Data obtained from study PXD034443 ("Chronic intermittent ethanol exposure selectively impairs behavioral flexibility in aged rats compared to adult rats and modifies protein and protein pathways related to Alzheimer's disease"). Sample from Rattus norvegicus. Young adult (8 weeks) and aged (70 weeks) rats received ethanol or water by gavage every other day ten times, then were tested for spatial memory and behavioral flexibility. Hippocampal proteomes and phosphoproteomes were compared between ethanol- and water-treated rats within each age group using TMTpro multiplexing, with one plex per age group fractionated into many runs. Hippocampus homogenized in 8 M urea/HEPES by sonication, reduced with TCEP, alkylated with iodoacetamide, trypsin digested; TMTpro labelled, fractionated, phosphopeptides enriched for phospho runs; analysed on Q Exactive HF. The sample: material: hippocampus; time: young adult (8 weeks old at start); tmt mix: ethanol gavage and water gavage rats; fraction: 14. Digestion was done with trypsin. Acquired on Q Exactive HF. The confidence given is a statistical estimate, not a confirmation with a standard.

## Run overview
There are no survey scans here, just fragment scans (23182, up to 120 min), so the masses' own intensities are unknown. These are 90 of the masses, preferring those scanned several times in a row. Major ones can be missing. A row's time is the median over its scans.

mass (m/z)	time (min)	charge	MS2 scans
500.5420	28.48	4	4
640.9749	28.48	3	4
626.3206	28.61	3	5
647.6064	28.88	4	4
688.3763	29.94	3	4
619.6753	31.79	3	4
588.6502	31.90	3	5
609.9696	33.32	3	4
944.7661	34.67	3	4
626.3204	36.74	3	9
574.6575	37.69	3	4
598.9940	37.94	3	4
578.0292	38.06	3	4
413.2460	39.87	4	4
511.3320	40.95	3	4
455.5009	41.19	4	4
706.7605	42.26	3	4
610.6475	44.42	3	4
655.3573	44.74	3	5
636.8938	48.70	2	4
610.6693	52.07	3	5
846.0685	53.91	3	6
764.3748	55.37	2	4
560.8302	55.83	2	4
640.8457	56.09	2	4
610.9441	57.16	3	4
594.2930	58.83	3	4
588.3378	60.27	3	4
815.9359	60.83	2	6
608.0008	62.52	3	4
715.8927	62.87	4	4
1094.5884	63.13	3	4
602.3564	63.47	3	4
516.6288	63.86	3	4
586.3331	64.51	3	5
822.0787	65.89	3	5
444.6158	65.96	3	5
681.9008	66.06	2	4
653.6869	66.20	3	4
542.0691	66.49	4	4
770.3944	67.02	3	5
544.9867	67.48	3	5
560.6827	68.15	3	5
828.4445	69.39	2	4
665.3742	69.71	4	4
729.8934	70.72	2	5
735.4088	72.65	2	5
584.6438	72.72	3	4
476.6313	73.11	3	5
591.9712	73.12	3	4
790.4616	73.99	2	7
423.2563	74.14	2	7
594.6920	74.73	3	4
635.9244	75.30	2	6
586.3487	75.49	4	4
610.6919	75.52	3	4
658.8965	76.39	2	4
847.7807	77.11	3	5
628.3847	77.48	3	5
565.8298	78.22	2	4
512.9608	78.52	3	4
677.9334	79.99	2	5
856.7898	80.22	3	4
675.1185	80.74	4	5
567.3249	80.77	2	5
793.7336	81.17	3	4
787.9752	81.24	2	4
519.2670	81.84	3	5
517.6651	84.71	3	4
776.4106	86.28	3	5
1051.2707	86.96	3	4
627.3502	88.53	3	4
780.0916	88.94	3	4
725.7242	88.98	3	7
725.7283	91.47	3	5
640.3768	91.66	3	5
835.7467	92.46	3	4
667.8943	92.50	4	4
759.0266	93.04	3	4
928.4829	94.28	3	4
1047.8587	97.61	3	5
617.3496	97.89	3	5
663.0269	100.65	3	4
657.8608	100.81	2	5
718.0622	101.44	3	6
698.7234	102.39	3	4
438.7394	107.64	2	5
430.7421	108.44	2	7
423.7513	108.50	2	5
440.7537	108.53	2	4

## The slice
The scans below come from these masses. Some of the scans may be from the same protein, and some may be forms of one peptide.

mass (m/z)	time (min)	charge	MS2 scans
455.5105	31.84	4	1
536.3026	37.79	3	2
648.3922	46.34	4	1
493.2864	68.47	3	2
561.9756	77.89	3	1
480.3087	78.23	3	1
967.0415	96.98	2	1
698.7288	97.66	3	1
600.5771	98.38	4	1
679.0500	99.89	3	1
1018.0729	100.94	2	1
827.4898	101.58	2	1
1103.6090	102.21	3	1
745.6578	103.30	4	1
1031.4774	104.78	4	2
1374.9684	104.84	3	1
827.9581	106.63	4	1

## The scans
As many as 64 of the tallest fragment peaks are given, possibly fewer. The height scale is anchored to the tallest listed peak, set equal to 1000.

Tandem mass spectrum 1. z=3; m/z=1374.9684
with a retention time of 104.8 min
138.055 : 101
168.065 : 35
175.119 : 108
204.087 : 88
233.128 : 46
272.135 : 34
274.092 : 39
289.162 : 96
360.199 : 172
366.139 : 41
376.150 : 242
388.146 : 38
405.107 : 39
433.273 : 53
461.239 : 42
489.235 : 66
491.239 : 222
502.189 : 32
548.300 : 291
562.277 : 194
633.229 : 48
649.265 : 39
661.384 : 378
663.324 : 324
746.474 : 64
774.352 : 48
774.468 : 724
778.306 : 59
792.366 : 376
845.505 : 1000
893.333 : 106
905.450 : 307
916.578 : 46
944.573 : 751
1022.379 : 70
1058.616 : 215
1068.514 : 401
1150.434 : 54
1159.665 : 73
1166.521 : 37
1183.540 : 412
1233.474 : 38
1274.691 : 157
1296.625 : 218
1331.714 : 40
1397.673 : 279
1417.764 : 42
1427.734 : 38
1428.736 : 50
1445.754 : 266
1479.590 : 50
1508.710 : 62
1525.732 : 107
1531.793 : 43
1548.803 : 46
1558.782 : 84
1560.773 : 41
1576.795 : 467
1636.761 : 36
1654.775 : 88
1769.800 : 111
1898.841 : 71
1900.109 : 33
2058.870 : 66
Call: [TMTpro]-GADLLAVNTDGNMPYDLC[Carbamidomethyl]EDEQTLDYLETAMANR
Confidence: 0.99
What each peak is:
138.055 : 101 [n/a]
168.065 : 35 [n/a]
175.119 : 108 [y1]
204.087 : 88 [n/a]
233.128 : 46 [n/a]
272.135 : 34 [y2-NH3]
274.092 : 39 [n/a]
289.162 : 96 [y2]
360.199 : 172 [y3]
366.139 : 41 [n/a]
376.150 : 242 [int(PYD)]
388.146 : 38 [int(NTDG)]
405.107 : 39 [int(C[Carbamidomethyl]ED)]
433.273 : 53 [b2]
461.239 : 42 [n/a]
489.235 : 66 [int(PYDL)]
491.239 : 222 [y4]
502.189 : 32 [n/a]
548.300 : 291 [b3]
562.277 : 194 [y5]
633.229 : 48 [n/a]
649.265 : 39 [int(PYDLC[Carbamidomethyl])]
661.384 : 378 [b4]
663.324 : 324 [y6]
746.474 : 64 [a5]
774.352 : 48 [y7-H2O]
774.468 : 724 [b5]
778.306 : 59 [int(PYDLC[Carbamidomethyl]E)]
792.366 : 376 [y7]
845.505 : 1000 [b6]
893.333 : 106 [n/a]
905.450 : 307 [y8]
916.578 : 46 [a7]
944.573 : 751 [b7]
1022.379 : 70 [n/a]
1058.616 : 215 [b8]
1068.514 : 401 [y9]
1150.434 : 54 [n/a]
1159.665 : 73 [b9]
1166.521 : 37 [y10-NH3]
1183.540 : 412 [y10]
1233.474 : 38 [n/a]
1274.691 : 157 [b10]
1296.625 : 218 [y11]
1331.714 : 40 [b11]
1397.673 : 279 [y12]
1417.764 : 42 [a12]
1427.734 : 38 [b12-H2O]
1428.736 : 50 [b12-NH3]
1445.754 : 266 [b12]
1479.590 : 50 [n/a]
1508.710 : 62 [y13-NH3]
1525.732 : 107 [y13]
1531.793 : 43 [n/a]
1548.803 : 46 [a13]
1558.782 : 84 [b13-H2O]
1560.773 : 41 [n/a]
1576.795 : 467 [b13]
1636.761 : 36 [y14-H2O]
1654.775 : 88 [y14]
1769.800 : 111 [y15]
1898.841 : 71 [y16]
1900.109 : 33 [n/a]
2058.870 : 66 [y17]

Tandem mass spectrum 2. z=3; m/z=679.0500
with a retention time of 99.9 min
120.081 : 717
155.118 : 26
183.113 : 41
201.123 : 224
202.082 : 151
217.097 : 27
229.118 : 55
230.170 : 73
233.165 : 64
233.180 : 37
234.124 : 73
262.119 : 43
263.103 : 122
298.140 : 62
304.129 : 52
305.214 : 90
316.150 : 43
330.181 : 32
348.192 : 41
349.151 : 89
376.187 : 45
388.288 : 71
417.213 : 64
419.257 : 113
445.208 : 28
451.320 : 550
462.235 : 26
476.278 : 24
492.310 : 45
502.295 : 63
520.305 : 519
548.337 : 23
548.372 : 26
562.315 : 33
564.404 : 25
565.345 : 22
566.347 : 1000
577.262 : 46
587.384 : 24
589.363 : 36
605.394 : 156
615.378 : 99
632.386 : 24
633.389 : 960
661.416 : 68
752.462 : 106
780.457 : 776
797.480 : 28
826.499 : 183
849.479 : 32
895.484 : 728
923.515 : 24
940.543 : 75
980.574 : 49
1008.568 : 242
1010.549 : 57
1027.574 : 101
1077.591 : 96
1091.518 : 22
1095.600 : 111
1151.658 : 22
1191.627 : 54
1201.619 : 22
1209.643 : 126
Call: [TMTpro]-NTLFN[Deamidated]LSNFLDK[TMTpro]
Confidence: 0.99
What each peak is:
120.081 : 717 [imm. F]
155.118 : 26 [n/a]
183.113 : 41 [int(LS-H2O)]
201.123 : 224 [int(LS)]
202.082 : 151 [int(SN)]
217.097 : 27 [n/a]
229.118 : 55 [int(N[Deamidated]L)]
230.170 : 73 [n/a]
233.165 : 64 [n/a]
233.180 : 37 [n/a]
234.124 : 73 [int(NF-CO)]
262.119 : 43 [int(NF)]
263.103 : 122 [int(FN[Deamidated])]
298.140 : 62 [int(N[Deamidated]LS-H2O)]
304.129 : 52 [n/a]
305.214 : 90 [intact tag]
316.150 : 43 [int(N[Deamidated]LS)]
330.181 : 32 [n/a]
348.192 : 41 [n/a]
349.151 : 89 [int(SNF)]
376.187 : 45 [int(LFN[Deamidated])]
388.288 : 71 [n/a]
417.213 : 64 [n/a]
419.257 : 113 [b1]
445.208 : 28 [n/a]
451.320 : 550 [y1]
462.235 : 26 [int(LSNF)]
476.278 : 24 [n/a]
492.310 : 45 [a2]
502.295 : 63 [b2-H2O]
520.305 : 519 [b2]
548.337 : 23 [y2-H2O]
548.372 : 26 [n/a]
562.315 : 33 [y7-NH3^2+]
564.404 : 25 [n/a]
565.345 : 22 [n/a]
566.347 : 1000 [y2]
577.262 : 46 [n/a]
587.384 : 24 [n/a]
589.363 : 36 [n/a]
605.394 : 156 [a3]
615.378 : 99 [b3-H2O]
632.386 : 24 [n/a]
633.389 : 960 [b3]
661.416 : 68 [y3-H2O]
752.462 : 106 [a4]
780.457 : 776 [b4]
797.480 : 28 [n/a]
826.499 : 183 [y4]
849.479 : 32 [n/a]
895.484 : 728 [b5]
923.515 : 24 [y5-NH3]
940.543 : 75 [y5]
980.574 : 49 [a6]
1008.568 : 242 [b6]
1010.549 : 57 [y6-NH3]
1027.574 : 101 [y6]
1077.591 : 96 [b7-H2O]
1091.518 : 22 [n/a]
1095.600 : 111 [b7]
1151.658 : 22 [n/a]
1191.627 : 54 [b8-H2O]
1201.619 : 22 [n/a]
1209.643 : 126 [b8]

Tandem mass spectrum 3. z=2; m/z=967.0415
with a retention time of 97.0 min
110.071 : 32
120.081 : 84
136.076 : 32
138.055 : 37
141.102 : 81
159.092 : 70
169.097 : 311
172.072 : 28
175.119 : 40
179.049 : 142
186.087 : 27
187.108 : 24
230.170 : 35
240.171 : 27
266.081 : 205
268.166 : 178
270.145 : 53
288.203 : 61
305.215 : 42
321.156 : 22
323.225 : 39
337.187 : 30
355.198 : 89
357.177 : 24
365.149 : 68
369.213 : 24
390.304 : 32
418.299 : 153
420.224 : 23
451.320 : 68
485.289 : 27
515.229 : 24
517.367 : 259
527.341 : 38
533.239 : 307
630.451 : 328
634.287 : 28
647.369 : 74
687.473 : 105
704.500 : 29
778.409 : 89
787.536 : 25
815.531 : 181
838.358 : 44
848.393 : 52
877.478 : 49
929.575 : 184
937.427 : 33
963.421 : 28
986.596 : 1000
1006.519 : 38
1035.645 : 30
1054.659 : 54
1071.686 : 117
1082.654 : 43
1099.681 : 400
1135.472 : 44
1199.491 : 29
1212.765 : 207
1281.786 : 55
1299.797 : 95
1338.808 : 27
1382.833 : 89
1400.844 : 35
Call: [TMTpro]-LVIGQNGILSTPAVSC[Carbamidomethyl]
Confidence: 0.99
What each peak is:
110.071 : 32 [n/a]
120.081 : 84 [n/a]
136.076 : 32 [n/a]
138.055 : 37 [n/a]
141.102 : 81 [int(PA-CO)]
159.092 : 70 [n/a]
169.097 : 311 [int(PA)]
172.072 : 28 [int(NG)]
175.119 : 40 [n/a]
179.049 : 142 [y1]
186.087 : 27 [int(GQ)]
187.108 : 24 [int(VS)]
230.170 : 35 [n/a]
240.171 : 27 [n/a]
266.081 : 205 [y2]
268.166 : 178 [int(PAV)]
270.145 : 53 [int(TPA)]
288.203 : 61 [n/a]
305.215 : 42 [intact tag]
321.156 : 22 [n/a]
323.225 : 39 [n/a]
337.187 : 30 [n/a]
355.198 : 89 [int(PAVS)]
357.177 : 24 [int(STPA)]
365.149 : 68 [y3]
369.213 : 24 [int(TPAV)]
390.304 : 32 [a1]
418.299 : 153 [b1]
420.224 : 23 [n/a]
451.320 : 68 [n/a]
485.289 : 27 [n/a]
515.229 : 24 [y5-H2O]
517.367 : 259 [b2]
527.341 : 38 [n/a]
533.239 : 307 [y5]
630.451 : 328 [b3]
634.287 : 28 [y6]
647.369 : 74 [n/a]
687.473 : 105 [b4]
704.500 : 29 [n/a]
778.409 : 89 [n/a]
787.536 : 25 [a5]
815.531 : 181 [b5]
838.358 : 44 [n/a]
848.393 : 52 [n/a]
877.478 : 49 [n/a]
929.575 : 184 [b6]
937.427 : 33 [n/a]
963.421 : 28 [n/a]
986.596 : 1000 [b7]
1006.519 : 38 [n/a]
1035.645 : 30 [n/a]
1054.659 : 54 [n/a]
1071.686 : 117 [a8]
1082.654 : 43 [b8-NH3]
1099.681 : 400 [b8]
1135.472 : 44 [n/a]
1199.491 : 29 [n/a]
1212.765 : 207 [b9]
1281.786 : 55 [b10-H2O]
1299.797 : 95 [b10]
1338.808 : 27 [n/a]
1382.833 : 89 [b11-H2O]
1400.844 : 35 [b11]

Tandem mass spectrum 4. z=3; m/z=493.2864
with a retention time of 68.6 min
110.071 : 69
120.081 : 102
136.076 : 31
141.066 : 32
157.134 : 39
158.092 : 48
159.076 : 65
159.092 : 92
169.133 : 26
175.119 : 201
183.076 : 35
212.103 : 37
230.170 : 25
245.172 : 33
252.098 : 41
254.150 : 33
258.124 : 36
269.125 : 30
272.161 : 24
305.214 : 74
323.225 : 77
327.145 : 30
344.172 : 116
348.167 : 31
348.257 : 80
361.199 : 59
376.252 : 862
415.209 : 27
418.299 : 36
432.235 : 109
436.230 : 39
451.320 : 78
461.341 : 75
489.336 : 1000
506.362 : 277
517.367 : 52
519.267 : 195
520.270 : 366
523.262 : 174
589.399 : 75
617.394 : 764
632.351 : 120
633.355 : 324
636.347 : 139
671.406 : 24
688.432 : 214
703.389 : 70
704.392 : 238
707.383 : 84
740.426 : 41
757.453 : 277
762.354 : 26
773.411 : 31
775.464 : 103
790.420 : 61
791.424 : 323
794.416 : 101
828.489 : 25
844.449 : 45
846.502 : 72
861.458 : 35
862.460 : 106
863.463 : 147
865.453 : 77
Call: [TMTpro]-ALQASALSAWR
Confidence: 0.99
What each peak is:
110.071 : 69 [n/a]
120.081 : 102 [n/a]
136.076 : 31 [n/a]
141.066 : 32 [int(AS-H2O)]
157.134 : 39 [n/a]
158.092 : 48 [y1-NH3]
159.076 : 65 [int(AS)]
159.092 : 92 [imm. W]
169.133 : 26 [n/a]
175.119 : 201 [y1]
183.076 : 35 [n/a]
212.103 : 37 [n/a]
230.170 : 25 [n/a]
245.172 : 33 [n/a]
252.098 : 41 [n/a]
254.150 : 33 [int(SAL-H2O)]
258.124 : 36 [int(AW)]
269.125 : 30 [n/a]
272.161 : 24 [int(SAL)]
305.214 : 74 [intact tag]
323.225 : 77 [n/a]
327.145 : 30 [n/a]
344.172 : 116 [y2-NH3]
348.167 : 31 [n/a]
348.257 : 80 [a1]
361.199 : 59 [y2]
376.252 : 862 [b1]
415.209 : 27 [y3-NH3]
418.299 : 36 [n/a]
432.235 : 109 [y3]
436.230 : 39 [n/a]
451.320 : 78 [n/a]
461.341 : 75 [a2]
489.336 : 1000 [b2]
506.362 : 277 [n/a]
517.367 : 52 [n/a]
519.267 : 195 [y4]
520.270 : 366 [n/a]
523.262 : 174 [n/a]
589.399 : 75 [a3]
617.394 : 764 [b3]
632.351 : 120 [y5]
633.355 : 324 [n/a]
636.347 : 139 [n/a]
671.406 : 24 [b4-NH3]
688.432 : 214 [b4]
703.389 : 70 [y6]
704.392 : 238 [n/a]
707.383 : 84 [n/a]
740.426 : 41 [n/a]
757.453 : 277 [b5-H2O]
762.354 : 26 [n/a]
773.411 : 31 [n/a]
775.464 : 103 [b5]
790.420 : 61 [y7]
791.424 : 323 [n/a]
794.416 : 101 [n/a]
828.489 : 25 [b6-H2O]
844.449 : 45 [n/a]
846.502 : 72 [b6]
861.458 : 35 [y8]
862.460 : 106 [n/a]
863.463 : 147 [n/a]
865.453 : 77 [n/a]

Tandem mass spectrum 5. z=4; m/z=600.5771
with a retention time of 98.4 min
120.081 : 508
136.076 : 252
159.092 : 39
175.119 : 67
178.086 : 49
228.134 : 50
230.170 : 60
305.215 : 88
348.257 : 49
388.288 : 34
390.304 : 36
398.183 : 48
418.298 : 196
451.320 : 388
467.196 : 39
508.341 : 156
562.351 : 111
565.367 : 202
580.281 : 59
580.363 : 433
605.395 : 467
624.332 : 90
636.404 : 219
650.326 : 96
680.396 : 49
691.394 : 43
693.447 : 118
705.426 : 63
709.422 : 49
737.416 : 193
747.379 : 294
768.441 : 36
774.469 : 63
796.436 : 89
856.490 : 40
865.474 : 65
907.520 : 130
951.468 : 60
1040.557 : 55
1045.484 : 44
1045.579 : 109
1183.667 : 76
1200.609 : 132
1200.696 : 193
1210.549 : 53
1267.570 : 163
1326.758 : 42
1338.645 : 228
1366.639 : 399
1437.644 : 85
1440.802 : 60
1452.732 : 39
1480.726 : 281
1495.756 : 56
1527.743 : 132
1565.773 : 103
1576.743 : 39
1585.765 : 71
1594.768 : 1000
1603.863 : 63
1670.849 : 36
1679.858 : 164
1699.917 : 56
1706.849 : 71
Call: [TMTpro]-LFAC[Carbamidomethyl]YNDGVINLLEK[TMTpro], carrying a sodium ion in place of a proton (+21.982 Da) at an undetermined site
Confidence: 0.90
What each peak is:
120.081 : 508 [imm. F]
136.076 : 252 [imm. Y]
159.092 : 39 [n/a]
175.119 : 67 [n/a]
178.086 : 49 [n/a]
228.134 : 50 [n/a]
230.170 : 60 [n/a]
305.215 : 88 [intact tag]
348.257 : 49 [n/a]
388.288 : 34 [n/a]
390.304 : 36 [a1]
398.183 : 48 [n/a]
418.298 : 196 [b1]
451.320 : 388 [y1]
467.196 : 39 [n/a]
508.341 : 156 [n/a]
562.351 : 111 [y2-H2O]
565.367 : 202 [b2]
580.281 : 59 [n/a]
580.363 : 433 [y2]
605.395 : 467 [n/a]
624.332 : 90 [n/a]
636.404 : 219 [b3]
650.326 : 96 [n/a]
680.396 : 49 [n/a]
691.394 : 43 [n/a]
693.447 : 118 [y3]
705.426 : 63 [n/a]
709.422 : 49 [n/a]
737.416 : 193 [n/a]
747.379 : 294 [n/a]
768.441 : 36 [a4]
774.469 : 63 [n/a]
796.436 : 89 [b4]
856.490 : 40 [n/a]
865.474 : 65 [n/a]
907.520 : 130 [n/a]
951.468 : 60 [n/a]
1040.557 : 55 [n/a]
1045.484 : 44 [n/a]
1045.579 : 109 [n/a]
1183.667 : 76 [n/a]
1200.609 : 132 [n/a]
1200.696 : 193 [n/a]
1210.549 : 53 [b7]
1267.570 : 163 [b8]
1326.758 : 42 [y9]
1338.645 : 228 [a9]
1366.639 : 399 [b9]
1437.644 : 85 [n/a]
1440.802 : 60 [y10]
1452.732 : 39 [n/a]
1480.726 : 281 [n/a]
1495.756 : 56 [n/a]
1527.743 : 132 [n/a]
1565.773 : 103 [n/a]
1576.743 : 39 [b11-NH3]
1585.765 : 71 [n/a]
1594.768 : 1000 [n/a]
1603.863 : 63 [y11]
1670.849 : 36 [n/a]
1679.858 : 164 [n/a]
1699.917 : 56 [n/a]
1706.849 : 71 [b12]

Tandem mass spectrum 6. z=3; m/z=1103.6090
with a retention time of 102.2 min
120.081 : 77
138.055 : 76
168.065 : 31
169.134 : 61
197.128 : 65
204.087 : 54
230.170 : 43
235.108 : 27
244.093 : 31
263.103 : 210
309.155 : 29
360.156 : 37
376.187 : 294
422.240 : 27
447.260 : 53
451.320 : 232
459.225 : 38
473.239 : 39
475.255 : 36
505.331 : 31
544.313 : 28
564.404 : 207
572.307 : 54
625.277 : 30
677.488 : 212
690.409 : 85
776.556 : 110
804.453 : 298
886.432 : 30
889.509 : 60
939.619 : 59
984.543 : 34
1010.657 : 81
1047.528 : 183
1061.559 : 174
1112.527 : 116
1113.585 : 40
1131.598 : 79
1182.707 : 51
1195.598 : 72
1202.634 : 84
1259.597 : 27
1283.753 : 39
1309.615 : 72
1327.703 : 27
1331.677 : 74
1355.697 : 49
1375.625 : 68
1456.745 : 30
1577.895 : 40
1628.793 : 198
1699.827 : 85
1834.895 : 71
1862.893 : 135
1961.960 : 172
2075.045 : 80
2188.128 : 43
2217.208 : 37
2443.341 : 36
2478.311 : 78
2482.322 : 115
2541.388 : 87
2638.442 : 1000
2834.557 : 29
Call: [TMTpro]-FDLVPVPPNLYGDFFTGDAYVILK[TMTpro]
Confidence: 0.90
What each peak is:
120.081 : 77 [imm. F]
138.055 : 76 [n/a]
168.065 : 31 [n/a]
169.134 : 61 [n/a]
197.128 : 65 [n/a]
204.087 : 54 [n/a]
230.170 : 43 [n/a]
235.108 : 27 [n/a]
244.093 : 31 [int(GDA)]
263.103 : 210 [n/a]
309.155 : 29 [int(PPN)]
360.156 : 37 [n/a]
376.187 : 294 [n/a]
422.240 : 27 [int(PPNL)]
447.260 : 53 [int(AYVI)]
451.320 : 232 [y1]
459.225 : 38 [n/a]
473.239 : 39 [n/a]
475.255 : 36 [n/a]
505.331 : 31 [n/a]
544.313 : 28 [n/a]
564.404 : 207 [y2]
572.307 : 54 [n/a]
625.277 : 30 [n/a]
677.488 : 212 [y3]
690.409 : 85 [n/a]
776.556 : 110 [y4]
804.453 : 298 [n/a]
886.432 : 30 [n/a]
889.509 : 60 [n/a]
939.619 : 59 [y5]
984.543 : 34 [n/a]
1010.657 : 81 [y6]
1047.528 : 183 [n/a]
1061.559 : 174 [y16-H2O^2+]
1112.527 : 116 [n/a]
1113.585 : 40 [n/a]
1131.598 : 79 [n/a]
1182.707 : 51 [y8]
1195.598 : 72 [n/a]
1202.634 : 84 [n/a]
1259.597 : 27 [n/a]
1283.753 : 39 [n/a]
1309.615 : 72 [n/a]
1327.703 : 27 [n/a]
1331.677 : 74 [n/a]
1355.697 : 49 [n/a]
1375.625 : 68 [n/a]
1456.745 : 30 [n/a]
1577.895 : 40 [y11]
1628.793 : 198 [n/a]
1699.827 : 85 [n/a]
1834.895 : 71 [n/a]
1862.893 : 135 [n/a]
1961.960 : 172 [n/a]
2075.045 : 80 [n/a]
2188.128 : 43 [n/a]
2217.208 : 37 [n/a]
2443.341 : 36 [n/a]
2478.311 : 78 [n/a]
2482.322 : 115 [n/a]
2541.388 : 87 [n/a]
2638.442 : 1000 [n/a]
2834.557 : 29 [n/a]

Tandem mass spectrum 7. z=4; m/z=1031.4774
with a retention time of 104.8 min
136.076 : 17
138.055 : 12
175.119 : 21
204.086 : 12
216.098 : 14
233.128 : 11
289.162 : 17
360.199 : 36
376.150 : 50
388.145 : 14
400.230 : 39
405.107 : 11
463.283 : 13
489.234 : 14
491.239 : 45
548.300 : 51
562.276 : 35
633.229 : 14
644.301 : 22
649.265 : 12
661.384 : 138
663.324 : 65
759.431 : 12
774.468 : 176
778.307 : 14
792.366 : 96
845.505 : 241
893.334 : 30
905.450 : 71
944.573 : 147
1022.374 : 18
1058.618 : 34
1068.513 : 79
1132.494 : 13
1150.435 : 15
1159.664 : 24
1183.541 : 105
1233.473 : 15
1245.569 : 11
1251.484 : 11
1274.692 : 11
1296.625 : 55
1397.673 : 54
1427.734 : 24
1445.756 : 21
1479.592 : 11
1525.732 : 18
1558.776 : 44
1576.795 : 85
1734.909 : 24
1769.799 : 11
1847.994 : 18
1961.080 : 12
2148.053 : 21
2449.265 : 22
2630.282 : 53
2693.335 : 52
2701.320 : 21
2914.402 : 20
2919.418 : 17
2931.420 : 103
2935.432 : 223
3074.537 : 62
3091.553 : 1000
The same neutral mass as scan 1, at another charge and at about the same time. Shared peaks include that scan's y7, y8, y9, y10, y11, y12, y13 and y15.
Call: [TMTpro]-GADLLAVNTDGNMPYDLC[Carbamidomethyl]EDEQTLDYLETAMANR
Confidence: 0.99
What each peak is:
136.076 : 17 [imm. Y]
138.055 : 12 [n/a]
175.119 : 21 [y1]
204.086 : 12 [n/a]
216.098 : 14 [int(NT)]
233.128 : 11 [n/a]
289.162 : 17 [y2]
360.199 : 36 [y3]
376.150 : 50 [int(PYD)]
388.145 : 14 [int(NTDG)]
400.230 : 39 [n/a]
405.107 : 11 [int(C[Carbamidomethyl]ED)]
463.283 : 13 [n/a]
489.234 : 14 [int(PYDL)]
491.239 : 45 [y4]
548.300 : 51 [b3]
562.276 : 35 [y5]
633.229 : 14 [n/a]
644.301 : 22 [n/a]
649.265 : 12 [int(PYDLC[Carbamidomethyl])]
661.384 : 138 [b4]
663.324 : 65 [y6]
759.431 : 12 [n/a]
774.468 : 176 [b5]
778.307 : 14 [int(PYDLC[Carbamidomethyl]E)]
792.366 : 96 [y7]
845.505 : 241 [b6]
893.334 : 30 [n/a]
905.450 : 71 [y8]
944.573 : 147 [b7]
1022.374 : 18 [n/a]
1058.618 : 34 [b8]
1068.513 : 79 [y9]
1132.494 : 13 [n/a]
1150.435 : 15 [n/a]
1159.664 : 24 [b9]
1183.541 : 105 [y10]
1233.473 : 15 [n/a]
1245.569 : 11 [n/a]
1251.484 : 11 [n/a]
1274.692 : 11 [b10]
1296.625 : 55 [y11]
1397.673 : 54 [y12]
1427.734 : 24 [b12-H2O]
1445.756 : 21 [b12]
1479.592 : 11 [n/a]
1525.732 : 18 [y13]
1558.776 : 44 [b13-H2O]
1576.795 : 85 [b13]
1734.909 : 24 [n/a]
1769.799 : 11 [y15]
1847.994 : 18 [n/a]
1961.080 : 12 [n/a]
2148.053 : 21 [n/a]
2449.265 : 22 [n/a]
2630.282 : 53 [n/a]
2693.335 : 52 [n/a]
2701.320 : 21 [n/a]
2914.402 : 20 [n/a]
2919.418 : 17 [n/a]
2931.420 : 103 [n/a]
2935.432 : 223 [n/a]
3074.537 : 62 [n/a]
3091.553 : 1000 [n/a]

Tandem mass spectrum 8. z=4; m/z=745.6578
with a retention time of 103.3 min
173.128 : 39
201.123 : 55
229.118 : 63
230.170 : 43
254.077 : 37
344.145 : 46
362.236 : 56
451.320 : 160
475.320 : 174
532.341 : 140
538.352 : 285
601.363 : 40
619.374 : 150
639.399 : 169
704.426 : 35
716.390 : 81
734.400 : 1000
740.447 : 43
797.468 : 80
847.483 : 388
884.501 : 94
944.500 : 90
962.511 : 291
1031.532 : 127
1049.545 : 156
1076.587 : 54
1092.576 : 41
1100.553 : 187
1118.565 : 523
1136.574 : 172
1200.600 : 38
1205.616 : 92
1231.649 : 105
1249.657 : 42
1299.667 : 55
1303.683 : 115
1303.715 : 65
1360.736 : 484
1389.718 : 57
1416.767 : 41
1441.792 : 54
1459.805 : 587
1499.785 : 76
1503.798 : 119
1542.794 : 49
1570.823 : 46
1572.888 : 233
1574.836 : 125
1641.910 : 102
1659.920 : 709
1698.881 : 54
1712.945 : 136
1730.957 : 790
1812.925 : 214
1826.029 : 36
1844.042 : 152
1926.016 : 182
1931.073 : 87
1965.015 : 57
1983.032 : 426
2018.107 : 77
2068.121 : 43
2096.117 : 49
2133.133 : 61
Call: unassigned

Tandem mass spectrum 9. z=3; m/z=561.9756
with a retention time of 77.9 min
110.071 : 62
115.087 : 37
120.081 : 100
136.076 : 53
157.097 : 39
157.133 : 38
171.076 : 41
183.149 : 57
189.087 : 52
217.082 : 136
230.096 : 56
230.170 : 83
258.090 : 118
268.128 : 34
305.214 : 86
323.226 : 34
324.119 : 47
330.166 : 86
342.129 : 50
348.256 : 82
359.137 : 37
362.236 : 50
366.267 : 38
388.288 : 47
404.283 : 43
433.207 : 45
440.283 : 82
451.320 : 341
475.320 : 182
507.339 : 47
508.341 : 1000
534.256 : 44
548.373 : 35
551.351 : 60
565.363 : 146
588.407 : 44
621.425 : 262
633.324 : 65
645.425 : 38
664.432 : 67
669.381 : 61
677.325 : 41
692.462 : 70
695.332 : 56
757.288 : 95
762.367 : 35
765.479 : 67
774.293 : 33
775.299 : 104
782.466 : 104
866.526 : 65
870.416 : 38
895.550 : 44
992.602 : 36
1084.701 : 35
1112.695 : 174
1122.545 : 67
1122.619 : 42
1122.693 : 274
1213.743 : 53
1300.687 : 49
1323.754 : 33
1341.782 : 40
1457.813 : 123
Call: TDIFGVEETAIGK[TMTpro]
Confidence: 0.99
What each peak is:
110.071 : 62 [n/a]
115.087 : 37 [n/a]
120.081 : 100 [imm. F]
136.076 : 53 [n/a]
157.097 : 39 [n/a]
157.133 : 38 [n/a]
171.076 : 41 [n/a]
183.149 : 57 [n/a]
189.087 : 52 [a2]
217.082 : 136 [b2]
230.096 : 56 [n/a]
230.170 : 83 [n/a]
258.090 : 118 [n/a]
268.128 : 34 [n/a]
305.214 : 86 [intact tag]
323.226 : 34 [n/a]
324.119 : 47 [n/a]
330.166 : 86 [b3]
342.129 : 50 [n/a]
348.256 : 82 [n/a]
359.137 : 37 [n/a]
362.236 : 50 [n/a]
366.267 : 38 [n/a]
388.288 : 47 [n/a]
404.283 : 43 [n/a]
433.207 : 45 [int(DIFG)]
440.283 : 82 [n/a]
451.320 : 341 [y1]
475.320 : 182 [n/a]
507.339 : 47 [n/a]
508.341 : 1000 [y2]
534.256 : 44 [b5]
548.373 : 35 [n/a]
551.351 : 60 [n/a]
565.363 : 146 [n/a]
588.407 : 44 [n/a]
621.425 : 262 [y3]
633.324 : 65 [b6]
645.425 : 38 [n/a]
664.432 : 67 [n/a]
669.381 : 61 [n/a]
677.325 : 41 [n/a]
692.462 : 70 [y4]
695.332 : 56 [n/a]
757.288 : 95 [n/a]
762.367 : 35 [b7]
765.479 : 67 [n/a]
774.293 : 33 [n/a]
775.299 : 104 [n/a]
782.466 : 104 [n/a]
866.526 : 65 [n/a]
870.416 : 38 [n/a]
895.550 : 44 [n/a]
992.602 : 36 [n/a]
1084.701 : 35 [n/a]
1112.695 : 174 [n/a]
1122.545 : 67 [n/a]
1122.619 : 42 [n/a]
1122.693 : 274 [n/a]
1213.743 : 53 [n/a]
1300.687 : 49 [n/a]
1323.754 : 33 [n/a]
1341.782 : 40 [n/a]
1457.813 : 123 [n/a]

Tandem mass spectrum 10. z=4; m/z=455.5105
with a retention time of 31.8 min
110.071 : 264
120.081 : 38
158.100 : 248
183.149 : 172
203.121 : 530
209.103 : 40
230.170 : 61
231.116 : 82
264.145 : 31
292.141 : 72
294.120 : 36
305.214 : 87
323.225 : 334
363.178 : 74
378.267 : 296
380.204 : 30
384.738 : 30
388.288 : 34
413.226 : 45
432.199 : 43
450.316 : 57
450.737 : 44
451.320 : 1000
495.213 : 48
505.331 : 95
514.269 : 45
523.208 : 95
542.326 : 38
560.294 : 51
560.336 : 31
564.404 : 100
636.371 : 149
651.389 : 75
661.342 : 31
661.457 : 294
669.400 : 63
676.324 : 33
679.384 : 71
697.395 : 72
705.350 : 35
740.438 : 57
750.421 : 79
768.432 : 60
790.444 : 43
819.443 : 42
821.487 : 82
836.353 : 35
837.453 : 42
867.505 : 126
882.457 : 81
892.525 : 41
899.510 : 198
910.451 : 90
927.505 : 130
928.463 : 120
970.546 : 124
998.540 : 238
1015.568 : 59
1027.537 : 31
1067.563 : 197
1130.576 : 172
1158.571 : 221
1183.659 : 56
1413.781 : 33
Call: [TMTpro]-MVTPGHAC[Carbamidomethyl]PIK[TMTpro]
Confidence: 0.99
What each peak is:
110.071 : 264 [imm. H]
120.081 : 38 [n/a]
158.100 : 248 [n/a]
183.149 : 172 [n/a]
203.121 : 530 [n/a]
209.103 : 40 [n/a]
230.170 : 61 [n/a]
231.116 : 82 [n/a]
264.145 : 31 [n/a]
292.141 : 72 [int(PGH)]
294.120 : 36 [n/a]
305.214 : 87 [intact tag]
323.225 : 334 [n/a]
363.178 : 74 [int(PGHA)]
378.267 : 296 [n/a]
380.204 : 30 [n/a]
384.738 : 30 [n/a]
388.288 : 34 [n/a]
413.226 : 45 [n/a]
432.199 : 43 [n/a]
450.316 : 57 [n/a]
450.737 : 44 [n/a]
451.320 : 1000 [y1]
495.213 : 48 [n/a]
505.331 : 95 [n/a]
514.269 : 45 [n/a]
523.208 : 95 [int(PGHAC[Carbamidomethyl])]
542.326 : 38 [n/a]
560.294 : 51 [n/a]
560.336 : 31 [n/a]
564.404 : 100 [y2]
636.371 : 149 [b3]
651.389 : 75 [n/a]
661.342 : 31 [n/a]
661.457 : 294 [y3]
669.400 : 63 [n/a]
676.324 : 33 [n/a]
679.384 : 71 [n/a]
697.395 : 72 [n/a]
705.350 : 35 [n/a]
740.438 : 57 [n/a]
750.421 : 79 [n/a]
768.432 : 60 [n/a]
790.444 : 43 [b5]
819.443 : 42 [n/a]
821.487 : 82 [y4]
836.353 : 35 [n/a]
837.453 : 42 [n/a]
867.505 : 126 [n/a]
882.457 : 81 [n/a]
892.525 : 41 [y5]
899.510 : 198 [a6]
910.451 : 90 [n/a]
927.505 : 130 [b6]
928.463 : 120 [n/a]
970.546 : 124 [a7]
998.540 : 238 [b7]
1015.568 : 59 [n/a]
1027.537 : 31 [n/a]
1067.563 : 197 [n/a]
1130.576 : 172 [a8]
1158.571 : 221 [b8]
1183.659 : 56 [y8]
1413.781 : 33 [n/a]

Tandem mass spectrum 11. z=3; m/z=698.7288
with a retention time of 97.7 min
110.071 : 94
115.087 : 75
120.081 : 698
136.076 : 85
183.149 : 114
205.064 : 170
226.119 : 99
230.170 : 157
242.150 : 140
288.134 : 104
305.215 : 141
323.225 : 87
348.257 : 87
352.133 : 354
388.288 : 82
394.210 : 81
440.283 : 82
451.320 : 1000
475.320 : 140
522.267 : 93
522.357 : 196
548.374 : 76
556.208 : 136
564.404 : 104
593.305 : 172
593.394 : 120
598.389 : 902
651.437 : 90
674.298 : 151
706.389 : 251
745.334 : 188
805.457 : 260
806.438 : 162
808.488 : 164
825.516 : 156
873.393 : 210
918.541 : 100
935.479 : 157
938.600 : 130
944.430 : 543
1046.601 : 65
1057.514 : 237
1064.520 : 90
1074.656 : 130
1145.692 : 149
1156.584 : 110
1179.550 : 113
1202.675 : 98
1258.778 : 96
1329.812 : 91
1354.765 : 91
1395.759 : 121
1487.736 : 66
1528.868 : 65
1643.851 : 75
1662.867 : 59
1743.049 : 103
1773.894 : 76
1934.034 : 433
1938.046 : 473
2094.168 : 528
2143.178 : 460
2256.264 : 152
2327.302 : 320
Call: M[Oxidation]GFPPGAAQALVLQVFK[TMTpro]
Confidence: 0.99
What each peak is:
110.071 : 94 [n/a]
115.087 : 75 [n/a]
120.081 : 698 [imm. F]
136.076 : 85 [n/a]
183.149 : 114 [n/a]
205.064 : 170 [b2]
226.119 : 99 [int(PGA)]
230.170 : 157 [n/a]
242.150 : 140 [int(LQ)]
288.134 : 104 [b3-CH4SO]
305.215 : 141 [intact tag]
323.225 : 87 [n/a]
348.257 : 87 [n/a]
352.133 : 354 [b3]
388.288 : 82 [n/a]
394.210 : 81 [int(PPGAA)]
440.283 : 82 [n/a]
451.320 : 1000 [y1]
475.320 : 140 [n/a]
522.267 : 93 [int(PPGAAQ)]
522.357 : 196 [n/a]
548.374 : 76 [n/a]
556.208 : 136 [n/a]
564.404 : 104 [n/a]
593.305 : 172 [n/a]
593.394 : 120 [n/a]
598.389 : 902 [y2]
651.437 : 90 [n/a]
674.298 : 151 [b7]
706.389 : 251 [n/a]
745.334 : 188 [b8]
805.457 : 260 [n/a]
806.438 : 162 [n/a]
808.488 : 164 [y4-NH3]
825.516 : 156 [y4]
873.393 : 210 [b9]
918.541 : 100 [n/a]
935.479 : 157 [n/a]
938.600 : 130 [y5]
944.430 : 543 [b10]
1046.601 : 65 [n/a]
1057.514 : 237 [b11]
1064.520 : 90 [n/a]
1074.656 : 130 [n/a]
1145.692 : 149 [n/a]
1156.584 : 110 [b12]
1179.550 : 113 [n/a]
1202.675 : 98 [n/a]
1258.778 : 96 [n/a]
1329.812 : 91 [n/a]
1354.765 : 91 [n/a]
1395.759 : 121 [n/a]
1487.736 : 66 [n/a]
1528.868 : 65 [n/a]
1643.851 : 75 [b16]
1662.867 : 59 [n/a]
1743.049 : 103 [y14]
1773.894 : 76 [n/a]
1934.034 : 433 [n/a]
1938.046 : 473 [n/a]
2094.168 : 528 [prec]
2143.178 : 460 [n/a]
2256.264 : 152 [n/a]
2327.302 : 320 [n/a]

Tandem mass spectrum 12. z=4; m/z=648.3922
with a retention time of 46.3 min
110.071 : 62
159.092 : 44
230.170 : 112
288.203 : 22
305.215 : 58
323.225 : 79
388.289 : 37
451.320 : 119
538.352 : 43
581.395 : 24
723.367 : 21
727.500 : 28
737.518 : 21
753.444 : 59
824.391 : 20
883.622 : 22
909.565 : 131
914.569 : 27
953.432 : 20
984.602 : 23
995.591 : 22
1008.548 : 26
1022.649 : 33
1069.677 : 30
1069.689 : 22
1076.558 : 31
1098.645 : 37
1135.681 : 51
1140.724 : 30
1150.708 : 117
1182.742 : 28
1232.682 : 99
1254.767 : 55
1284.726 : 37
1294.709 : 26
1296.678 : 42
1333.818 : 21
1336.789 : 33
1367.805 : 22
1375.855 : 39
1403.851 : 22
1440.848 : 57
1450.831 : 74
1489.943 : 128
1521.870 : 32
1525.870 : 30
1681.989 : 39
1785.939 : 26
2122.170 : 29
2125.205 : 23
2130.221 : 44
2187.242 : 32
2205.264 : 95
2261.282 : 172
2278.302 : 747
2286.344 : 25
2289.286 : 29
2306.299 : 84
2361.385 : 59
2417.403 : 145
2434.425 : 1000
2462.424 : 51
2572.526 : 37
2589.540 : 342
Call: [TMTpro]-K[TMTpro]GDLQWNAGEK[TMTpro]K[TMTpro]
Confidence: 0.99
What each peak is:
110.071 : 62 [n/a]
159.092 : 44 [imm. W]
230.170 : 112 [n/a]
288.203 : 22 [n/a]
305.215 : 58 [intact tag]
323.225 : 79 [n/a]
388.289 : 37 [n/a]
451.320 : 119 [y1]
538.352 : 43 [n/a]
581.395 : 24 [n/a]
723.367 : 21 [n/a]
727.500 : 28 [n/a]
737.518 : 21 [b1]
753.444 : 59 [n/a]
824.391 : 20 [n/a]
883.622 : 22 [y2]
909.565 : 131 [b3]
914.569 : 27 [n/a]
953.432 : 20 [n/a]
984.602 : 23 [n/a]
995.591 : 22 [n/a]
1008.548 : 26 [n/a]
1022.649 : 33 [b4]
1069.677 : 30 [n/a]
1069.689 : 22 [y4]
1076.558 : 31 [n/a]
1098.645 : 37 [n/a]
1135.681 : 51 [n/a]
1140.724 : 30 [y5]
1150.708 : 117 [b5]
1182.742 : 28 [n/a]
1232.682 : 99 [n/a]
1254.767 : 55 [y6]
1284.726 : 37 [n/a]
1294.709 : 26 [n/a]
1296.678 : 42 [n/a]
1333.818 : 21 [n/a]
1336.789 : 33 [b6]
1367.805 : 22 [n/a]
1375.855 : 39 [n/a]
1403.851 : 22 [n/a]
1440.848 : 57 [y7]
1450.831 : 74 [b7]
1489.943 : 128 [n/a]
1521.870 : 32 [b8]
1525.870 : 30 [n/a]
1681.989 : 39 [y9]
1785.939 : 26 [n/a]
2122.170 : 29 [n/a]
2125.205 : 23 [n/a]
2130.221 : 44 [n/a]
2187.242 : 32 [n/a]
2205.264 : 95 [n/a]
2261.282 : 172 [n/a]
2278.302 : 747 [n/a]
2286.344 : 25 [n/a]
2289.286 : 29 [n/a]
2306.299 : 84 [n/a]
2361.385 : 59 [n/a]
2417.403 : 145 [n/a]
2434.425 : 1000 [n/a]
2462.424 : 51 [n/a]
2572.526 : 37 [n/a]
2589.540 : 342 [n/a]

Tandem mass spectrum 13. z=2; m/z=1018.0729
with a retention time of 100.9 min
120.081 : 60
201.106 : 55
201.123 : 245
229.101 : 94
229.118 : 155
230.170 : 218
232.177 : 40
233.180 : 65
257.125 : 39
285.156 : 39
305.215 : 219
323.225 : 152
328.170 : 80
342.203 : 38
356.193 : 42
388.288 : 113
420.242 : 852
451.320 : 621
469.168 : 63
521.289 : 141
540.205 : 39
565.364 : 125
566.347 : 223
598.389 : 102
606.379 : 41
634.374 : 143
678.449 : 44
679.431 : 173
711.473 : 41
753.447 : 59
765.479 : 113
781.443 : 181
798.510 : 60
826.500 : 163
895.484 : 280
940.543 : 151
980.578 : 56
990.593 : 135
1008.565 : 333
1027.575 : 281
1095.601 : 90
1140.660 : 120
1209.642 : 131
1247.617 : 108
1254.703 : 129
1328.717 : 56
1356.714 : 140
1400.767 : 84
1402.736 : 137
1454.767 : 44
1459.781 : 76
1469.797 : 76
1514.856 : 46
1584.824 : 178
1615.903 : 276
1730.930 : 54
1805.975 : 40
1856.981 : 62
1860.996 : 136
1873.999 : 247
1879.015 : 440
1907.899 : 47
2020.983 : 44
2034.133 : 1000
Same neutral mass as scan 2, in a different charge state. A modification may sit on another residue here, which would move the fragments between the two sites. Shared peaks include that scan's b6, b7, b8, y1, y2, y4, y5 and y6.
Call: [TMTpro]-N[Deamidated]TLFNLSNFLDK[TMTpro]
Confidence: 0.99
What each peak is:
120.081 : 60 [imm. F]
201.106 : 55 [n/a]
201.123 : 245 [int(LS)]
229.101 : 94 [n/a]
229.118 : 155 [int(LD)]
230.170 : 218 [n/a]
232.177 : 40 [n/a]
233.180 : 65 [n/a]
257.125 : 39 [n/a]
285.156 : 39 [n/a]
305.215 : 219 [intact tag]
323.225 : 152 [n/a]
328.170 : 80 [n/a]
342.203 : 38 [n/a]
356.193 : 42 [n/a]
388.288 : 113 [n/a]
420.242 : 852 [b1]
451.320 : 621 [y1]
469.168 : 63 [n/a]
521.289 : 141 [b2]
540.205 : 39 [n/a]
565.364 : 125 [n/a]
566.347 : 223 [y2]
598.389 : 102 [n/a]
606.379 : 41 [a3]
634.374 : 143 [b3]
678.449 : 44 [n/a]
679.431 : 173 [y3]
711.473 : 41 [n/a]
753.447 : 59 [a4]
765.479 : 113 [n/a]
781.443 : 181 [b4]
798.510 : 60 [n/a]
826.500 : 163 [y4]
895.484 : 280 [b5]
940.543 : 151 [y5]
980.578 : 56 [a6]
990.593 : 135 [n/a]
1008.565 : 333 [b6]
1027.575 : 281 [y6]
1095.601 : 90 [b7]
1140.660 : 120 [y7]
1209.642 : 131 [b8]
1247.617 : 108 [n/a]
1254.703 : 129 [y8]
1328.717 : 56 [a9]
1356.714 : 140 [b9]
1400.767 : 84 [n/a]
1402.736 : 137 [n/a]
1454.767 : 44 [n/a]
1459.781 : 76 [n/a]
1469.797 : 76 [b10]
1514.856 : 46 [y10]
1584.824 : 178 [b11]
1615.903 : 276 [y11]
1730.930 : 54 [n/a]
1805.975 : 40 [n/a]
1856.981 : 62 [n/a]
1860.996 : 136 [n/a]
1873.999 : 247 [n/a]
1879.015 : 440 [n/a]
1907.899 : 47 [n/a]
2020.983 : 44 [n/a]
2034.133 : 1000 [n/a]

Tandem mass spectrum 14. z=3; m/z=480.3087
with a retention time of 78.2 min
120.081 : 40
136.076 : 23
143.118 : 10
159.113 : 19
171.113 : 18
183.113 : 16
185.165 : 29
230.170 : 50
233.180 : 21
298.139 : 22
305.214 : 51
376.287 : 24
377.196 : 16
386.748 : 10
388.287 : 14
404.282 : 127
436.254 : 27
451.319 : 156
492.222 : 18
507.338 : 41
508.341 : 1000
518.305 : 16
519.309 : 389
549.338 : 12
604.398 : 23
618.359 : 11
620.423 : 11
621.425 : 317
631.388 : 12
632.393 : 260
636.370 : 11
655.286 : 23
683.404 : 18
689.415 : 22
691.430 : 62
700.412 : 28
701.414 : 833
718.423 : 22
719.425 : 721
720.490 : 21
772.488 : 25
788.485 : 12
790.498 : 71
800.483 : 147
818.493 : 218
Call: [TMTpro]-VDLSVLGK[TMTpro]
Confidence: 0.99
What each peak is:
120.081 : 40 [n/a]
136.076 : 23 [n/a]
143.118 : 10 [int(LG-CO)]
159.113 : 19 [n/a]
171.113 : 18 [int(LG)]
183.113 : 16 [n/a]
185.165 : 29 [n/a]
230.170 : 50 [n/a]
233.180 : 21 [n/a]
298.139 : 22 [n/a]
305.214 : 51 [intact tag]
376.287 : 24 [a1]
377.196 : 16 [n/a]
386.748 : 10 [n/a]
388.287 : 14 [n/a]
404.282 : 127 [b1]
436.254 : 27 [n/a]
451.319 : 156 [y1]
492.222 : 18 [n/a]
507.338 : 41 [n/a]
508.341 : 1000 [y2]
518.305 : 16 [n/a]
519.309 : 389 [b2]
549.338 : 12 [n/a]
604.398 : 23 [a3]
618.359 : 11 [n/a]
620.423 : 11 [n/a]
621.425 : 317 [y3]
631.388 : 12 [n/a]
632.393 : 260 [b3]
636.370 : 11 [n/a]
655.286 : 23 [n/a]
683.404 : 18 [n/a]
689.415 : 22 [n/a]
691.430 : 62 [a4]
700.412 : 28 [n/a]
701.414 : 833 [b4-H2O]
718.423 : 22 [n/a]
719.425 : 721 [b4]
720.490 : 21 [y4]
772.488 : 25 [n/a]
788.485 : 12 [n/a]
790.498 : 71 [y5-NH3]
800.483 : 147 [b5-H2O]
818.493 : 218 [b5]

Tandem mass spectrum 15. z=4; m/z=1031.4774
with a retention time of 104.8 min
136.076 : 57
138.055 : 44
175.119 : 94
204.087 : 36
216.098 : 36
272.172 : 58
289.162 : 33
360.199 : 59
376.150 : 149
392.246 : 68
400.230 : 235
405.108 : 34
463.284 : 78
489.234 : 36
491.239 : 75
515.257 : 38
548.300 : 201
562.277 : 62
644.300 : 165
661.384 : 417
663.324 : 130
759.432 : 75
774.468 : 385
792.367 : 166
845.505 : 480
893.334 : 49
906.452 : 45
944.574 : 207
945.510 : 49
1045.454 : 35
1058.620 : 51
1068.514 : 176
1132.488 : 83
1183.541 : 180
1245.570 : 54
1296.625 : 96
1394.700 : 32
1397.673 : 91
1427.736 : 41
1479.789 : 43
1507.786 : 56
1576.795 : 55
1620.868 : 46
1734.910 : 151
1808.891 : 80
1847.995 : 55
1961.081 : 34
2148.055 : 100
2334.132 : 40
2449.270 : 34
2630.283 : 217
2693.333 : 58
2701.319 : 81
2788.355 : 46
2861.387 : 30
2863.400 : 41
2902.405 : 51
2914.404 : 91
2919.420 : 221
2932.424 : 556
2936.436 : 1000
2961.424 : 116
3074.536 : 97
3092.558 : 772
The same precursor as scan 7 and at about the same time. Recurring here: scan 7's y4, y5, y6, y7, y9, y10, y11 and y12.
Call: [TMTpro]-GADLLAVNTDGNMPYDLC[Carbamidomethyl]EDEQTLDYLETAMANR
Confidence: 0.99
What each peak is:
136.076 : 57 [imm. Y]
138.055 : 44 [n/a]
175.119 : 94 [y1]
204.087 : 36 [n/a]
216.098 : 36 [n/a]
272.172 : 58 [n/a]
289.162 : 33 [y2]
360.199 : 59 [y3]
376.150 : 149 [int(PYD)]
392.246 : 68 [n/a]
400.230 : 235 [n/a]
405.108 : 34 [int(C[Carbamidomethyl]ED)]
463.284 : 78 [n/a]
489.234 : 36 [int(PYDL)]
491.239 : 75 [y4]
515.257 : 38 [n/a]
548.300 : 201 [b3]
562.277 : 62 [y5]
644.300 : 165 [n/a]
661.384 : 417 [b4]
663.324 : 130 [y6]
759.432 : 75 [n/a]
774.468 : 385 [b5]
792.367 : 166 [y7]
845.505 : 480 [b6]
893.334 : 49 [n/a]
906.452 : 45 [n/a]
944.574 : 207 [b7]
945.510 : 49 [n/a]
1045.454 : 35 [n/a]
1058.620 : 51 [b8]
1068.514 : 176 [y9]
1132.488 : 83 [n/a]
1183.541 : 180 [y10]
1245.570 : 54 [n/a]
1296.625 : 96 [y11]
1394.700 : 32 [n/a]
1397.673 : 91 [y12]
1427.736 : 41 [b12-H2O]
1479.789 : 43 [n/a]
1507.786 : 56 [n/a]
1576.795 : 55 [b13]
1620.868 : 46 [n/a]
1734.910 : 151 [n/a]
1808.891 : 80 [n/a]
1847.995 : 55 [n/a]
1961.081 : 34 [n/a]
2148.055 : 100 [n/a]
2334.132 : 40 [n/a]
2449.270 : 34 [n/a]
2630.283 : 217 [n/a]
2693.333 : 58 [n/a]
2701.319 : 81 [n/a]
2788.355 : 46 [n/a]
2861.387 : 30 [n/a]
2863.400 : 41 [n/a]
2902.405 : 51 [n/a]
2914.404 : 91 [n/a]
2919.420 : 221 [n/a]
2932.424 : 556 [n/a]
2936.436 : 1000 [n/a]
2961.424 : 116 [n/a]
3074.536 : 97 [n/a]
3092.558 : 772 [n/a]

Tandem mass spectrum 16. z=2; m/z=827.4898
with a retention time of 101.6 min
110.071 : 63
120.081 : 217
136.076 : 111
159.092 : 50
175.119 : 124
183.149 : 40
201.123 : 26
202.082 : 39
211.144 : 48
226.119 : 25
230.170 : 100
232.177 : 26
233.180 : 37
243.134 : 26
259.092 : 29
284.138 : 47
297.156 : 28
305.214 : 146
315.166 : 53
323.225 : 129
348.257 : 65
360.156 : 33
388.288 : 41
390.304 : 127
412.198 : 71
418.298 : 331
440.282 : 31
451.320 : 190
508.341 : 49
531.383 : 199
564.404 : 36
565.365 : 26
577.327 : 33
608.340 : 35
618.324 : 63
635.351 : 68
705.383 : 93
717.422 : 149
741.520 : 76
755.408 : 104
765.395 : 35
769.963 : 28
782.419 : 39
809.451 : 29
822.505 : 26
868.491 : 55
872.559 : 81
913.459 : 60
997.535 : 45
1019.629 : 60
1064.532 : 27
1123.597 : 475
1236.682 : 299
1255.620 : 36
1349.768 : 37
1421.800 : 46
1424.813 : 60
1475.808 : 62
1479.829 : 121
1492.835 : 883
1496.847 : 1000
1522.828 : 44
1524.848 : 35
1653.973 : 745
Call: [TMTpro]-ILPIMFPSLYR
Confidence: 0.99
What each peak is:
110.071 : 63 [n/a]
120.081 : 217 [imm. F]
136.076 : 111 [imm. Y]
159.092 : 50 [n/a]
175.119 : 124 [y1]
183.149 : 40 [n/a]
201.123 : 26 [n/a]
202.082 : 39 [n/a]
211.144 : 48 [n/a]
226.119 : 25 [n/a]
230.170 : 100 [n/a]
232.177 : 26 [n/a]
233.180 : 37 [n/a]
243.134 : 26 [n/a]
259.092 : 29 [n/a]
284.138 : 47 [n/a]
297.156 : 28 [n/a]
305.214 : 146 [intact tag]
315.166 : 53 [n/a]
323.225 : 129 [n/a]
348.257 : 65 [n/a]
360.156 : 33 [n/a]
388.288 : 41 [n/a]
390.304 : 127 [a1]
412.198 : 71 [n/a]
418.298 : 331 [b1]
440.282 : 31 [n/a]
451.320 : 190 [n/a]
508.341 : 49 [n/a]
531.383 : 199 [b2]
564.404 : 36 [n/a]
565.365 : 26 [n/a]
577.327 : 33 [n/a]
608.340 : 35 [n/a]
618.324 : 63 [y5-NH3]
635.351 : 68 [y5]
705.383 : 93 [n/a]
717.422 : 149 [n/a]
741.520 : 76 [b4]
755.408 : 104 [n/a]
765.395 : 35 [y6-NH3]
769.963 : 28 [n/a]
782.419 : 39 [y6]
809.451 : 29 [n/a]
822.505 : 26 [n/a]
868.491 : 55 [n/a]
872.559 : 81 [b5]
913.459 : 60 [y7]
997.535 : 45 [n/a]
1019.629 : 60 [b6]
1064.532 : 27 [n/a]
1123.597 : 475 [y9]
1236.682 : 299 [y10]
1255.620 : 36 [n/a]
1349.768 : 37 [n/a]
1421.800 : 46 [n/a]
1424.813 : 60 [n/a]
1475.808 : 62 [n/a]
1479.829 : 121 [n/a]
1492.835 : 883 [n/a]
1496.847 : 1000 [n/a]
1522.828 : 44 [n/a]
1524.848 : 35 [n/a]
1653.973 : 745 [prec]

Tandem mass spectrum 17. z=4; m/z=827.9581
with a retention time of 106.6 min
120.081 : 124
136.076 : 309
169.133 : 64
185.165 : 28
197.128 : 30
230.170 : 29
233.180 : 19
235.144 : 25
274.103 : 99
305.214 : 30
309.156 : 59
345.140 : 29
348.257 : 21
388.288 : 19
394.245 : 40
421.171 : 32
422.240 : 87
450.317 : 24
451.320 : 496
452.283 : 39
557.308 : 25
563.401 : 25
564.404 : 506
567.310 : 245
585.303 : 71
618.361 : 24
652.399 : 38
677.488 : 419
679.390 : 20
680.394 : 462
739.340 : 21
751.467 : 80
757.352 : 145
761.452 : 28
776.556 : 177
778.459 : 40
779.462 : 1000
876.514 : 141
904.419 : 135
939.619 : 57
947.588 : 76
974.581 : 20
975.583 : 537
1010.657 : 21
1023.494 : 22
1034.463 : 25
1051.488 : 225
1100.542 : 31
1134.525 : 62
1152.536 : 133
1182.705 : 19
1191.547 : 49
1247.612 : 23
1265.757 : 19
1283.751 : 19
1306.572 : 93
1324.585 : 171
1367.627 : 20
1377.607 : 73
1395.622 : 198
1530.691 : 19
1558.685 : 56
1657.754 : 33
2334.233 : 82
The same neutral mass as scan 6, at another charge, but 4 min later. Shared peaks include scan 6's y1, y2, y3, y4, y5, y6 and y8.
Call: [TMTpro]-FDLVPVPPNLYGDFFTGDAYVILK[TMTpro]
Confidence: 0.99
What each peak is:
120.081 : 124 [imm. F]
136.076 : 309 [imm. Y]
169.133 : 64 [int(VP-CO)]
185.165 : 28 [n/a]
197.128 : 30 [int(VP)]
230.170 : 29 [n/a]
233.180 : 19 [n/a]
235.144 : 25 [n/a]
274.103 : 99 [int(TGD)]
305.214 : 30 [intact tag]
309.156 : 59 [int(PPN)]
345.140 : 29 [int(TGDA)]
348.257 : 21 [n/a]
388.288 : 19 [n/a]
394.245 : 40 [n/a]
421.171 : 32 [int(FTGD)]
422.240 : 87 [int(PPNL)]
450.317 : 24 [n/a]
451.320 : 496 [y1]
452.283 : 39 [b1]
557.308 : 25 [n/a]
563.401 : 25 [n/a]
564.404 : 506 [y2]
567.310 : 245 [b2]
585.303 : 71 [int(PPNLY)]
618.361 : 24 [int(PVPPNL)]
652.399 : 38 [a3]
677.488 : 419 [y3]
679.390 : 20 [n/a]
680.394 : 462 [b3]
739.340 : 21 [n/a]
751.467 : 80 [a4]
757.352 : 145 [n/a]
761.452 : 28 [b4-H2O]
776.556 : 177 [y4]
778.459 : 40 [n/a]
779.462 : 1000 [b4]
876.514 : 141 [b5]
904.419 : 135 [n/a]
939.619 : 57 [y5]
947.588 : 76 [a6]
974.581 : 20 [n/a]
975.583 : 537 [b6]
1010.657 : 21 [y6]
1023.494 : 22 [n/a]
1034.463 : 25 [n/a]
1051.488 : 225 [n/a]
1100.542 : 31 [n/a]
1134.525 : 62 [n/a]
1152.536 : 133 [n/a]
1182.705 : 19 [y8]
1191.547 : 49 [n/a]
1247.612 : 23 [n/a]
1265.757 : 19 [n/a]
1283.751 : 19 [n/a]
1306.572 : 93 [n/a]
1324.585 : 171 [n/a]
1367.627 : 20 [n/a]
1377.607 : 73 [n/a]
1395.622 : 198 [n/a]
1530.691 : 19 [n/a]
1558.685 : 56 [n/a]
1657.754 : 33 [n/a]
2334.233 : 82 [y18]

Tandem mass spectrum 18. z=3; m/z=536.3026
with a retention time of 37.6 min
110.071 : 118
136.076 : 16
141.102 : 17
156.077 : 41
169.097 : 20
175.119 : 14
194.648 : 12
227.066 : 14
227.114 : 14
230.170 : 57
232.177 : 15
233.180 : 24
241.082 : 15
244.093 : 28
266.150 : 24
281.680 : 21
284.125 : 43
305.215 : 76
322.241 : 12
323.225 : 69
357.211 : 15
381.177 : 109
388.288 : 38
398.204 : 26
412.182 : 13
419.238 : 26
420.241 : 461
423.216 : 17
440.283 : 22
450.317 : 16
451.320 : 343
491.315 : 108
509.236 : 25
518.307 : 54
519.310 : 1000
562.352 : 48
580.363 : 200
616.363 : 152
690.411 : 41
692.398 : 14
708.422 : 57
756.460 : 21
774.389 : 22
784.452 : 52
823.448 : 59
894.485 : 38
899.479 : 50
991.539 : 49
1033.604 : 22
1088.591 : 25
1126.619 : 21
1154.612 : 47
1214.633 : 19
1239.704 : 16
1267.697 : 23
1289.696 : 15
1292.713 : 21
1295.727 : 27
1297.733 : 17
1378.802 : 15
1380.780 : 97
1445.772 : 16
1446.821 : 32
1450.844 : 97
Call: [TMTpro]-DVPPADQEK[TMTpro]
Confidence: 0.99
What each peak is:
110.071 : 118 [n/a]
136.076 : 16 [n/a]
141.102 : 17 [int(PA-CO)]
156.077 : 41 [n/a]
169.097 : 20 [int(PA)]
175.119 : 14 [n/a]
194.648 : 12 [n/a]
227.066 : 14 [n/a]
227.114 : 14 [n/a]
230.170 : 57 [n/a]
232.177 : 15 [n/a]
233.180 : 24 [n/a]
241.082 : 15 [n/a]
244.093 : 28 [int(DQ)]
266.150 : 24 [int(PPA)]
281.680 : 21 [y2-H2O^2+]
284.125 : 43 [int(PAD)]
305.215 : 76 [intact tag]
322.241 : 12 [n/a]
323.225 : 69 [n/a]
357.211 : 15 [n/a]
381.177 : 109 [int(PPAD)]
388.288 : 38 [n/a]
398.204 : 26 [n/a]
412.182 : 13 [int(PADQ)]
419.238 : 26 [n/a]
420.241 : 461 [b1]
423.216 : 17 [n/a]
440.283 : 22 [n/a]
450.317 : 16 [n/a]
451.320 : 343 [y1]
491.315 : 108 [a2]
509.236 : 25 [int(PPADQ)]
518.307 : 54 [n/a]
519.310 : 1000 [b2]
562.352 : 48 [y2-H2O]
580.363 : 200 [y2]
616.363 : 152 [b3]
690.411 : 41 [y3-H2O]
692.398 : 14 [n/a]
708.422 : 57 [y3]
756.460 : 21 [a5]
774.389 : 22 [n/a]
784.452 : 52 [b5]
823.448 : 59 [y4]
894.485 : 38 [y5]
899.479 : 50 [b6]
991.539 : 49 [y6]
1033.604 : 22 [n/a]
1088.591 : 25 [y7]
1126.619 : 21 [n/a]
1154.612 : 47 [n/a]
1214.633 : 19 [n/a]
1239.704 : 16 [n/a]
1267.697 : 23 [n/a]
1289.696 : 15 [n/a]
1292.713 : 21 [n/a]
1295.727 : 27 [n/a]
1297.733 : 17 [n/a]
1378.802 : 15 [n/a]
1380.780 : 97 [n/a]
1445.772 : 16 [n/a]
1446.821 : 32 [n/a]
1450.844 : 97 [n/a]

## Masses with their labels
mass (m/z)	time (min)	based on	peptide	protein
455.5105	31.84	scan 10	[TMTpro]-MVTPGHAC[Carbamidomethyl]PIK[TMTpro]	Aldoc
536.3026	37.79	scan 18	[TMTpro]-DVPPADQEK[TMTpro]	Ppp2r5c
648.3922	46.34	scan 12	[TMTpro]-K[TMTpro]GDLQWNAGEK[TMTpro]K[TMTpro]	Snap91
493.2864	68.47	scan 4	[TMTpro]-ALQASALSAWR	Aldoc
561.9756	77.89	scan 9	TDIFGVEETAIGK[TMTpro]	Sf3a1
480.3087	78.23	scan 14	[TMTpro]-VDLSVLGK[TMTpro]	a variant or close relative of Pgm1
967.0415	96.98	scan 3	[TMTpro]-LVIGQNGILSTPAVSC[Carbamidomethyl]	Pgm1
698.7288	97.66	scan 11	M[Oxidation]GFPPGAAQALVLQVFK[TMTpro]	Nudcd3
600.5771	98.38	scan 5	[TMTpro]-LFAC[Carbamidomethyl]YNDGVINLLEK[TMTpro] plus a sodium ion in place of a proton (+21.982 Da), site not determined	Snap91
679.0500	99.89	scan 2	[TMTpro]-NTLFN[Deamidated]LSNFLDK[TMTpro]	Snap91 (or a close relative)
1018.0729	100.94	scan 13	[TMTpro]-N[Deamidated]TLFNLSNFLDK[TMTpro]	Snap91 (or a close relative)
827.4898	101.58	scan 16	[TMTpro]-ILPIMFPSLYR	Ppp2r5c
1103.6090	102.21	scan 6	[TMTpro]-FDLVPVPPNLYGDFFTGDAYVILK[TMTpro]	Gsn
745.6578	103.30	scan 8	unassigned	-
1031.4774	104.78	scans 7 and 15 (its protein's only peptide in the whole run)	[TMTpro]-GADLLAVNTDGNMPYDLC[Carbamidomethyl]EDEQTLDYLETAMANR	Ppp1r16a (rests on one peptide)
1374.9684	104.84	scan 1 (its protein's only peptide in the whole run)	[TMTpro]-GADLLAVNTDGNMPYDLC[Carbamidomethyl]EDEQTLDYLETAMANR	Ppp1r16a (rests on one peptide)
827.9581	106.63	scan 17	[TMTpro]-FDLVPVPPNLYGDFFTGDAYVILK[TMTpro]	Gsn

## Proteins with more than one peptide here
- Scans 2, 5, 12 and 13: 3 peptides of Clathrin coat assembly protein AP180 (Snap91, Q05140). These scans cover residues 101-112, 207-221 and 789-800 of its 915 residues. 1 of the peptides could also come from a close relative.
- Scans 3 and 14: 2 peptides of Phosphoglucomutase-1 (Pgm1, P38652) or of its close relatives.
- Scans 4 and 10: 2 peptides of Fructose-bisphosphate aldolase C (Aldoc, P09117). These scans cover residues 233-243 and 305-315 of its 363 residues.
- Scans 16 and 18: 2 peptides of Serine/threonine-protein phosphatase 2A 56 kDa regulatory subunit (Ppp2r5c, A0A8I6A0C3). These scans cover residues 32-40 and 366-376 of its 524 residues.